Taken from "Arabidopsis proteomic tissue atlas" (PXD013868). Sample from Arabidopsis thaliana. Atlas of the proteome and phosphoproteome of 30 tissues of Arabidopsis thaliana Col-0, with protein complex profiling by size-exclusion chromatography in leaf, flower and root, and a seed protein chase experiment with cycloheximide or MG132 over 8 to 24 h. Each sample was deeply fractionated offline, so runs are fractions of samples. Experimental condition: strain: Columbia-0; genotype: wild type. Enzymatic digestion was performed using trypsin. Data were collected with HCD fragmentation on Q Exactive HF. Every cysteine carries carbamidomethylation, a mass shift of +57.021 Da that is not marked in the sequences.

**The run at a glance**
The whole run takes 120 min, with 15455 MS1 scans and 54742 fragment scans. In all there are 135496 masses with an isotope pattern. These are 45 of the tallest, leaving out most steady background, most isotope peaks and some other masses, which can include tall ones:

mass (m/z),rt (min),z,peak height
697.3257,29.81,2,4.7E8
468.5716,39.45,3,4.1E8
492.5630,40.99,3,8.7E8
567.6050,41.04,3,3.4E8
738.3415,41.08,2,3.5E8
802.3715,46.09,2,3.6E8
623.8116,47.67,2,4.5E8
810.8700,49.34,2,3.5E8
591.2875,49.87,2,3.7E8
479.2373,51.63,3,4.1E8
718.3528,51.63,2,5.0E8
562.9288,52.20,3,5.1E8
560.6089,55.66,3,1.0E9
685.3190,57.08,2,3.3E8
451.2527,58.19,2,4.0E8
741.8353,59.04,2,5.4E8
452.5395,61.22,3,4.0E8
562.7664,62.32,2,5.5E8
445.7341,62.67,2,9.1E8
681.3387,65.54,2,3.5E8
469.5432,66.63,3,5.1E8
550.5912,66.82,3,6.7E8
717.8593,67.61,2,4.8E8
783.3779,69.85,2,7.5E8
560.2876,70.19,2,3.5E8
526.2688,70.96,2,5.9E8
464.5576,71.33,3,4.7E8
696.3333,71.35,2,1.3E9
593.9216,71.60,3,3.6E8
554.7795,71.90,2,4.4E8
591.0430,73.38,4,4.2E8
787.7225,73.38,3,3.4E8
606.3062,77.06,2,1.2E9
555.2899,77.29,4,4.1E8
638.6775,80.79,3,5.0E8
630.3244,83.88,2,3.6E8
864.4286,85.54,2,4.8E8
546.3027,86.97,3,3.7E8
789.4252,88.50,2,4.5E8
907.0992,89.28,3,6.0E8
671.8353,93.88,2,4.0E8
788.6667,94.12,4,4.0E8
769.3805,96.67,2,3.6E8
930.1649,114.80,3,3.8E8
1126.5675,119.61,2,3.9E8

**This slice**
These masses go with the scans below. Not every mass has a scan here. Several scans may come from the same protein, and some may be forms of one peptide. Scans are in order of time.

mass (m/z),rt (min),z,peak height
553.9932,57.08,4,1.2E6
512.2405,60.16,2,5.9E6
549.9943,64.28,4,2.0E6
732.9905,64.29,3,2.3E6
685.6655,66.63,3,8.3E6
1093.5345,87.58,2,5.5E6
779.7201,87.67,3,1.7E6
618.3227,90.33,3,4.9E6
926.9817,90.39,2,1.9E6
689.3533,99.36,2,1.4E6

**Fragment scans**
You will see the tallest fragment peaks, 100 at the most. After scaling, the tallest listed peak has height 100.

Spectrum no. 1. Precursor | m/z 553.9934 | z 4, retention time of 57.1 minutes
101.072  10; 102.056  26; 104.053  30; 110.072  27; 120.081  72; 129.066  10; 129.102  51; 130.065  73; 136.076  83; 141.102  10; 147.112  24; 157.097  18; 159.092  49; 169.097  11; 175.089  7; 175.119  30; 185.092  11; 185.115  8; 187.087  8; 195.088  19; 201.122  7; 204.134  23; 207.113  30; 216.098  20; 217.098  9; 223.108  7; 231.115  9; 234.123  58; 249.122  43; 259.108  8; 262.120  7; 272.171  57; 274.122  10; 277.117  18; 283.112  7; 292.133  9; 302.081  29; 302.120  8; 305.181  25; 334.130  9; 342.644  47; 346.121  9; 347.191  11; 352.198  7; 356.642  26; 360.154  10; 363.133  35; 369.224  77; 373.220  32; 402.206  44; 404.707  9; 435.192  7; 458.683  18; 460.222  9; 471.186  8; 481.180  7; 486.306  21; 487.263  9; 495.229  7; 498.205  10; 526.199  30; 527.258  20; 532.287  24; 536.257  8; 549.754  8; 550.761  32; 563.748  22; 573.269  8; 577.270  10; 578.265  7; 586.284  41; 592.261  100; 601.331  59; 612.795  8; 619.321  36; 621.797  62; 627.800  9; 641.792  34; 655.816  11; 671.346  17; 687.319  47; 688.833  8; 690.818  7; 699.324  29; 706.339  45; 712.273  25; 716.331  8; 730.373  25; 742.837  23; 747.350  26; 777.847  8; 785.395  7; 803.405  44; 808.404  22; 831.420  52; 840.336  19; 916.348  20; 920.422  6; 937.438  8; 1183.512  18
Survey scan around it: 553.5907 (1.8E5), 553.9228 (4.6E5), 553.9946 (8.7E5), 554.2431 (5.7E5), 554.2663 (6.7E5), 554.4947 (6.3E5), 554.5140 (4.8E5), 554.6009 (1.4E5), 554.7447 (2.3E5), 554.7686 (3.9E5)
Plausible peptides:
* TNM[+15.9949]YWQMAAYEHTQHTGK [99%]
From: hypothetical protein (AT9943_LOCUS21802, A0A7G2FJ54)
Peak annotations: y1 (147.11); y2 (204.13); y3 (305.18); y6 (671.35); y7 (808.40); y7^2+ (404.71); y8 (937.44); y9^2+ (550.76); y10^2+ (586.28); y11^2+ (621.80); y12^2+ (687.32); b2 (216.10); b3 (363.13); b4 (526.20); b5 (712.27); b6 (840.34); y1-H2O (129.10); y8-NH3 (920.42); y8-H2O^2+ (460.22); y10-H2O^2+ (577.27); y11-H2O^2+ (612.80); y13-NH3^2+ (742.84); a4 (498.21); int. MAA (274.12); imm. Q (101.07); imm. E (102.06); imm. M (104.05); imm. H (110.07); imm. Y (136.08); imm. W (159.09)

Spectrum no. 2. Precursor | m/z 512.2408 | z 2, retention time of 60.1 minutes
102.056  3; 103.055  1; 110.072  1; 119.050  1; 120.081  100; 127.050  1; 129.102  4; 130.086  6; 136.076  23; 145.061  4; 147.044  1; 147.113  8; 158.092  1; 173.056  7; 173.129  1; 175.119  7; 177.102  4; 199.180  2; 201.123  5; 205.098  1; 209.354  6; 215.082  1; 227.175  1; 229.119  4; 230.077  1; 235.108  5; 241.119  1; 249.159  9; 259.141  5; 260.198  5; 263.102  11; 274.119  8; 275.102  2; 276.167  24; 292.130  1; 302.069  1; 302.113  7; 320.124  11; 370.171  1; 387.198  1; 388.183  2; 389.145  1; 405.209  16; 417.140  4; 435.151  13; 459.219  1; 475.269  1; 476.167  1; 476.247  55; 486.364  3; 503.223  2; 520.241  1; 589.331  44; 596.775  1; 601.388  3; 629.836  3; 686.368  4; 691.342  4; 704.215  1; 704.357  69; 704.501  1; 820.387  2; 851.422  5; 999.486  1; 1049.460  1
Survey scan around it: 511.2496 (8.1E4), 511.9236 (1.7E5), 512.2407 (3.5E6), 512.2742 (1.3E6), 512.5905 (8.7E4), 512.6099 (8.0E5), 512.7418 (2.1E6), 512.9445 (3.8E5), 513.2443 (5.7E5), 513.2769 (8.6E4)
Plausible peptides:
* DGFDLAETR [99%]
From: hypothetical protein (AT9943_LOCUS21802, A0A7G2FJ54)
Peak annotations: y1 (175.12); y2 (276.17); y3 (405.21); y4 (476.25); y5 (589.33); y6 (704.36); y7 (851.42); b2 (173.06); b3 (320.12); b4 (435.15); y1-NH3 (158.09); y2-NH3 (259.14); y3-H2O (387.20); y3-NH3 (388.18); y4-NH3 (459.22); b3-H2O (302.11); b4-H2O (417.14); a2 (145.06); a3 (292.13); int. GF-CO (177.10); int. DL-CO (201.12); int. GF (205.10); int. DL (229.12); int. FD-CO (235.11); int. FD (263.10); imm. E (102.06); imm. F (120.08)

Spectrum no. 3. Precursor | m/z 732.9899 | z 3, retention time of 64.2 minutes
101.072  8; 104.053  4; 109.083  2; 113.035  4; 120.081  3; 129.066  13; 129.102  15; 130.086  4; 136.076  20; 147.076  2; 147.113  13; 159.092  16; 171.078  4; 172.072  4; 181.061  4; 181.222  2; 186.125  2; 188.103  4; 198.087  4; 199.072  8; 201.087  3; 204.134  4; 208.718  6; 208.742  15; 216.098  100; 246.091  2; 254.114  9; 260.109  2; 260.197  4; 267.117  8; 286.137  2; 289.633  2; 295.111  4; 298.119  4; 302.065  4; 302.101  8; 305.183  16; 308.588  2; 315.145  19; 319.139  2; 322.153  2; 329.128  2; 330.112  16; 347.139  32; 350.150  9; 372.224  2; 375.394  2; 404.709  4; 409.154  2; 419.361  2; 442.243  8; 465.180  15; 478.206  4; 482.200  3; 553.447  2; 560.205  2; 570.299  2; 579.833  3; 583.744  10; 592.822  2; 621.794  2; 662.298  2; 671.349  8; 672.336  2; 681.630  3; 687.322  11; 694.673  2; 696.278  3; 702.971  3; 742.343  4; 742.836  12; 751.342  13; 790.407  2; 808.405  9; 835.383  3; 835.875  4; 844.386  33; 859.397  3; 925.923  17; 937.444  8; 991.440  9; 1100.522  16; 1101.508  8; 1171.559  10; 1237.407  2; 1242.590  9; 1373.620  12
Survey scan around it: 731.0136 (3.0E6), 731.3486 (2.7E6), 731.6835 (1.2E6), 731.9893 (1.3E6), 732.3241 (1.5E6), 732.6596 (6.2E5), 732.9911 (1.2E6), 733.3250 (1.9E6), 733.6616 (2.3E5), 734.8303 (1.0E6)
Against scan 1, this peptide measures about 16.00 Da lighter. Recurring here: that scan's y2, y3, y6, y7, y7^2+, y8, y11^2+ and y12^2+. Moved by the same mass: that scan's b3 to 347.14, b5 to 696.28.
Plausible peptides:
* TNMYWQMAAYEHTQHTGK [99%]
From: hypothetical protein (AT9943_LOCUS21802, A0A7G2FJ54)
Peak annotations: y1 (147.11); y2 (204.13); y3 (305.18); y4 (442.24); y5 (570.30); y6 (671.35); y7 (808.41); y7^2+ (404.71); y8 (937.44); y9 (1100.52); y10 (1171.56); y11 (1242.59); y11^2+ (621.79); y12 (1373.62); y12^2+ (687.32); y13^2+ (751.34); y14^2+ (844.39); y15^2+ (925.92); y16^2+ (991.44); b2 (216.10); b3 (347.14); b5 (696.28); y1-H2O (129.10); y1-NH3 (130.09); y2-H2O (186.13); y7-H2O (790.41); y13-H2O^2+ (742.34); y13-NH3^2+ (742.84); y14-H2O^2+ (835.38); y14-NH3^2+ (835.88); b2-H2O (198.09); b2-NH3 (199.07); b3-H2O (329.13); b3-NH3 (330.11); a2 (188.10); a3 (319.14); int. NM (246.09); int. QM (260.11); int. MY-CO (267.12); int. MY (295.11); int. WQ (315.15); int. YW-CO (322.15); int. YW (350.15); int. NMY (409.15); int. YWQ (478.21); imm. Q (101.07); imm. M (104.05); imm. Y (136.08); imm. W (159.09)

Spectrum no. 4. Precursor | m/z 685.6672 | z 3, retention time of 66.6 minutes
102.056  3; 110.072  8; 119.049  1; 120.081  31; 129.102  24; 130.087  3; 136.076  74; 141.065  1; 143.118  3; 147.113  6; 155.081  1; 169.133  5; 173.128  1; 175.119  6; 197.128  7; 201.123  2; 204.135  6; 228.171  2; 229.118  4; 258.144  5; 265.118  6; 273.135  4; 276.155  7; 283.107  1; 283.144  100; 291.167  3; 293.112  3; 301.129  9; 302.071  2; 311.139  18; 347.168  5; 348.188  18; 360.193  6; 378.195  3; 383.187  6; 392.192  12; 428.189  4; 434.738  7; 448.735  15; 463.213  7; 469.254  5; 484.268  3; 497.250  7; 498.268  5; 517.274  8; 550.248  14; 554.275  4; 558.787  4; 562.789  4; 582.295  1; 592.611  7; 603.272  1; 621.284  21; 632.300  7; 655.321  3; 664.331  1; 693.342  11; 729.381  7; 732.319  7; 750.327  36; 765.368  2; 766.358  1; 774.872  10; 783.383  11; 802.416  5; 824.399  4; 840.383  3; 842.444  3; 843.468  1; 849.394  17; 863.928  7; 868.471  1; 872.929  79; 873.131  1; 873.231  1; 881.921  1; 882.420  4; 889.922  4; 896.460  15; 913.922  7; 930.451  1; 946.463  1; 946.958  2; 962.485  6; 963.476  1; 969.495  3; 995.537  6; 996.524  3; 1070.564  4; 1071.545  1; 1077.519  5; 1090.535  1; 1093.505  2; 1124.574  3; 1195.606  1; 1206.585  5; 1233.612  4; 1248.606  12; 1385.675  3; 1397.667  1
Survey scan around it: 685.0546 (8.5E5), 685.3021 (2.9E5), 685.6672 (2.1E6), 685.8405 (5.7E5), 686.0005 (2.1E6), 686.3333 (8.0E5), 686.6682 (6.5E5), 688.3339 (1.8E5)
Plausible peptides:
* YFPVYHGTQLVEASDGSGK [99%]
From: Inositol polyphosphate multikinase beta (IPK2b, Q9FLT2)
Peak annotations: y1 (147.11); y2 (204.14); y3 (291.17); y4 (348.19); y5 (463.21); y6 (550.25); y7 (621.28); y8 (750.33); y9 (849.39); y10 (962.49); y11 (1090.54); y13 (1248.61); y14 (1385.68); y14^2+ (693.34); y15^2+ (774.87); y16^2+ (824.40); y17^2+ (872.93); y18^2+ (946.46); b2 (311.14); b9 (1093.51); b10 (1206.59); y1-H2O (129.10); y1-NH3 (130.09); y7-H2O (603.27); y8-H2O (732.32); y15-NH3^2+ (766.36); y17-H2O^2+ (863.93); a2 (283.14); int. PV-CO (169.13); int. PV (197.13); int. VE-CO (201.12); int. VE (229.12); int. YH-CO (273.14); int. YH (301.13); int. PVY (360.19); int. PVYH (497.25); int. PVYHG (554.28); int. PVYHGT (655.32); imm. E (102.06); imm. H (110.07); imm. F (120.08); imm. Y (136.08); y18^2+ isotope (946.96)

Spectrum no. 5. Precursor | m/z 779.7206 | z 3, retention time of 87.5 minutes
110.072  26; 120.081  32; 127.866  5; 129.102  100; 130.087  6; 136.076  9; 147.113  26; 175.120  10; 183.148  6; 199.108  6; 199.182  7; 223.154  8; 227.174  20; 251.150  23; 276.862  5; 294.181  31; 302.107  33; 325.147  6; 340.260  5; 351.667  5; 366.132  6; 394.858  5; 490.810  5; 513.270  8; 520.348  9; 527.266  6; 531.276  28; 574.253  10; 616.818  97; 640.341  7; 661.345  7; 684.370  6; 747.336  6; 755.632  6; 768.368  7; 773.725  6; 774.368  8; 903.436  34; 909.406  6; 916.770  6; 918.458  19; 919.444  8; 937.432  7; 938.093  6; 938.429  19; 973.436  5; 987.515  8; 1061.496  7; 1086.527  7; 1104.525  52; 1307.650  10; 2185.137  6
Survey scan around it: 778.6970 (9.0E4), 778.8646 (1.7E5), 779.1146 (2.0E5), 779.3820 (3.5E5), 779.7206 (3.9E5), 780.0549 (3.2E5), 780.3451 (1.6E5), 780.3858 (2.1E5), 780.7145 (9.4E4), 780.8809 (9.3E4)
Plausible peptides:
* KSDSLPVFDDPGRDGDDLLFK with an M+1 precursor [90%]
From: Auxilin-related protein 1 (AUXI1, Q9SU08)
Peak annotations: y1 (147.11); y2 (294.18); y4 (520.35); y11^2+ (616.82); y16^2+ (903.44); b5 (531.28); b10 (1104.53); y1-H2O (129.10); y1-NH3 (130.09); b2-NH3 (199.11); b5-H2O (513.27); int. LL-CO (199.18); int. LL (227.17); int. PVFDD (574.25); imm. F (120.08)

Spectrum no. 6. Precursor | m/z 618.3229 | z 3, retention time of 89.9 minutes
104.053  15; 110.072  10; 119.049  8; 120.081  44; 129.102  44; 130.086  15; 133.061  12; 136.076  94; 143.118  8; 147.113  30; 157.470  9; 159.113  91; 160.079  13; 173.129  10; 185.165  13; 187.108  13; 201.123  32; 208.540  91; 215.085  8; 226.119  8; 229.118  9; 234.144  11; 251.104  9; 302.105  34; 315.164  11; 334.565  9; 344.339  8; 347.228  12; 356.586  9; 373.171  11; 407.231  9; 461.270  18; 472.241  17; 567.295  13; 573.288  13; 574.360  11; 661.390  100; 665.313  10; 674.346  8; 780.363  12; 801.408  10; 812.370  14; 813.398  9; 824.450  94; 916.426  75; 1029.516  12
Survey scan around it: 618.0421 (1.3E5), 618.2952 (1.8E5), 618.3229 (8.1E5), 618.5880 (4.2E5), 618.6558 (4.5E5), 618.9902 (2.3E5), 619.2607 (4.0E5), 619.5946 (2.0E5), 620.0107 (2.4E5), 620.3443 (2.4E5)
Plausible peptides:
* DKEVTLDDLYSLNLSK [99%]
From: hypothetical protein (AT9943_LOCUS21802, A0A7G2FJ54)
Peak annotations: y1 (147.11); y2 (234.14); y3 (347.23); y4 (461.27); y5 (574.36); y6 (661.39); y7 (824.45); b3 (373.17); b4 (472.24); b5 (573.29); b7 (801.41); b8 (916.43); b9 (1029.52); y1-H2O (129.10); y1-NH3 (130.09); b2-H2O (226.12); int. VT-CO (173.13); int. VT (201.12); int. EV (229.12); int. YS (251.10); int. SLN (315.16); imm. Y (136.08)

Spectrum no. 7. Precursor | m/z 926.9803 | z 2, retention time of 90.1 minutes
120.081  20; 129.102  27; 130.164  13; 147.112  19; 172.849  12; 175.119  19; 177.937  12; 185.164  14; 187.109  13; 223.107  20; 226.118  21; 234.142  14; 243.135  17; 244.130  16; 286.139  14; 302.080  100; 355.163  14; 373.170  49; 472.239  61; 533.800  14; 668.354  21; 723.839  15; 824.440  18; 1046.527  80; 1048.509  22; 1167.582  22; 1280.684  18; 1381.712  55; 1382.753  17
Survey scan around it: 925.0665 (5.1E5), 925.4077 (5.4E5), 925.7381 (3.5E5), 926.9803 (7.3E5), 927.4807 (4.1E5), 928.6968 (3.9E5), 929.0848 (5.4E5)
Same neutral mass as scan 6, in a different charge state and at about the same time. Recurring here: that scan's b3, b4, y1, y2 and y7.
Plausible peptides:
* DKEVTLDDLYSLNLSK [99%]
From: hypothetical protein (AT9943_LOCUS21802, A0A7G2FJ54)
Peak annotations: y1 (147.11); y2 (234.14); y7 (824.44); y10 (1167.58); y11 (1280.68); y12 (1381.71); b2 (244.13); b3 (373.17); b4 (472.24); y1-H2O (129.10); b2-H2O (226.12); b3-H2O (355.16); b6-H2O (668.35)

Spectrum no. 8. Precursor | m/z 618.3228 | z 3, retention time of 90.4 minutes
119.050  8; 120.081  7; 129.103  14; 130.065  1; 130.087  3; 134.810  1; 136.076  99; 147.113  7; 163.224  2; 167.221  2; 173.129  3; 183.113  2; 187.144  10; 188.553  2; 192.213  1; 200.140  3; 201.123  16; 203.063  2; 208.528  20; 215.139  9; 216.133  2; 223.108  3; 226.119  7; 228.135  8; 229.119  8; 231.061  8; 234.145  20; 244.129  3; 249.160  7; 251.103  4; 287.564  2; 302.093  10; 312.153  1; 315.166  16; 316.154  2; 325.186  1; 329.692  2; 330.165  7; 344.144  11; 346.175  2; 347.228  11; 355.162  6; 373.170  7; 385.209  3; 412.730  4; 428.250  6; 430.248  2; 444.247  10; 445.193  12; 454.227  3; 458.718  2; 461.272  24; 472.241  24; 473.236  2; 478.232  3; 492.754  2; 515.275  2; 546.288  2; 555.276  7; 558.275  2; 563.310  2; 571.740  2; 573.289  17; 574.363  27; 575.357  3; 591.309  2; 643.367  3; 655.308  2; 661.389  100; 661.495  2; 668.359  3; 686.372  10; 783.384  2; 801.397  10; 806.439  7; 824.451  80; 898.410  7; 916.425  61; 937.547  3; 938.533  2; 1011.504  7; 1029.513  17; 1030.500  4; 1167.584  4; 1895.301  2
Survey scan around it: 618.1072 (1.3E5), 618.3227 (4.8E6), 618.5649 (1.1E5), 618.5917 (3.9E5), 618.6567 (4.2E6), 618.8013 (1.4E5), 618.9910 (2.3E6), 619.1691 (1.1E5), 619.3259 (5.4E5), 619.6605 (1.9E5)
The same precursor as scan 6. The peaks in common include scan 6's b8, b9, y1, y2, y3, y4, y6 and y7.
Plausible peptides:
* DKEVTLDDLYSLNLSK [99%]
From: hypothetical protein (AT9943_LOCUS21802, A0A7G2FJ54)
Peak annotations: y1 (147.11); y2 (234.15); y3 (347.23); y4 (461.27); y6 (661.39); y7 (824.45); y7^2+ (412.73); y10 (1167.58); b2 (244.13); b3 (373.17); b4 (472.24); b5 (573.29); b6 (686.37); b7 (801.40); b8 (916.43); b8^2+ (458.72); b9 (1029.51); y1-H2O (129.10); y1-NH3 (130.09); y4-NH3 (444.25); y7-H2O (806.44); b2-H2O (226.12); b3-H2O (355.16); b4-H2O (454.23); b5-H2O (555.28); b6-H2O (668.36); b7-H2O (783.38); b8-H2O (898.41); b9-H2O (1011.50); a2 (216.13); int. VT-CO (173.13); int. VT-H2O (183.11); int. TL-CO (187.14); int. LN-CO (200.14); int. VT (201.12); int. TL (215.14); int. YS-CO (223.11); int. LN (228.14); int. EV (229.12); int. DD (231.06); int. YS (251.10); int. EVT-H2O (312.15); int. SLN (315.17); int. EVT (330.17); int. LDD (344.14); int. SLNL (428.25); int. TLDD (445.19); int. YSLN (478.23); imm. Y (136.08)

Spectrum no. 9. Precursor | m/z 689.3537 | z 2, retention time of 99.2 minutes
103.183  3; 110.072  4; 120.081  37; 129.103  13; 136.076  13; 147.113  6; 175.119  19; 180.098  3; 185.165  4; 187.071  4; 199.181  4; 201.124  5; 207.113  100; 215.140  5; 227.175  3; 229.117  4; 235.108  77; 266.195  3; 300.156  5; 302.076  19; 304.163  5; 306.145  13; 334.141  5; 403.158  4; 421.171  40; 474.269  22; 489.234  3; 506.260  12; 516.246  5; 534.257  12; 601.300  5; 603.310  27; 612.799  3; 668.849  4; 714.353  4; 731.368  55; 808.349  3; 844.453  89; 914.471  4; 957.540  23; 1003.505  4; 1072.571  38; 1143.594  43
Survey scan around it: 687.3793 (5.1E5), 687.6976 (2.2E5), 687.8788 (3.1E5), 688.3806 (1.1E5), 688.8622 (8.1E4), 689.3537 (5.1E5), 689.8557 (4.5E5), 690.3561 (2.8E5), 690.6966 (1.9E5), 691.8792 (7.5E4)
Plausible peptides:
* SFADILQEGLER [99%]
From: Pumilio homolog 4 (APUM4, Q9SS47)
Peak annotations: y1 (175.12); y2 (304.16); y4 (474.27); y5 (603.31); y6 (731.37); y7 (844.45); y8 (957.54); y9 (1072.57); y10 (1143.59); b2 (235.11); b3 (306.15); b4 (421.17); b5 (534.26); b4-H2O (403.16); b5-H2O (516.25); a2 (207.11); a5 (506.26); int. AD (187.07); int. IL-CO (199.18); int. DI-CO (201.12); int. IL (227.18); int. DI (229.12); int. ADI (300.16); int. FAD (334.14); imm. F (120.08)

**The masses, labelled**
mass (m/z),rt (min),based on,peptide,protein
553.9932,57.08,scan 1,TNM[+15.9949]YWQMAAYEHTQHTGK,hypothetical protein (A0A7G2FJ54)
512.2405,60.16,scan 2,DGFDLAETR,hypothetical protein (A0A7G2FJ54)
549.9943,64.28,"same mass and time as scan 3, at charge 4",TNMYWQMAAYEHTQHTGK,hypothetical protein (A0A7G2FJ54)
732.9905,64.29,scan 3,TNMYWQMAAYEHTQHTGK,hypothetical protein (A0A7G2FJ54)
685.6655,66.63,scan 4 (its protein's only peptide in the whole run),YFPVYHGTQLVEASDGSGK,IPK2b (rests on one peptide)
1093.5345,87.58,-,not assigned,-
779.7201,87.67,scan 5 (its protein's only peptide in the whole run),KSDSLPVFDDPGRDGDDLLFK with an M+1 precursor,AUXI1 (rests on one peptide)
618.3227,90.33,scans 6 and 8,DKEVTLDDLYSLNLSK,hypothetical protein (A0A7G2FJ54)
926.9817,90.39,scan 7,DKEVTLDDLYSLNLSK,hypothetical protein (A0A7G2FJ54)
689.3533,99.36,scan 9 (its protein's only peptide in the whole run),SFADILQEGLER,APUM4 (rests on one peptide)

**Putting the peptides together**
- Scans 1, 2, 3, 6, 7 and 8: 3 peptides of hypothetical protein (AT9943_LOCUS21802, A0A7G2FJ54). These scans cover residues 465-480, 559-576 and 581-589 of its 974 residues.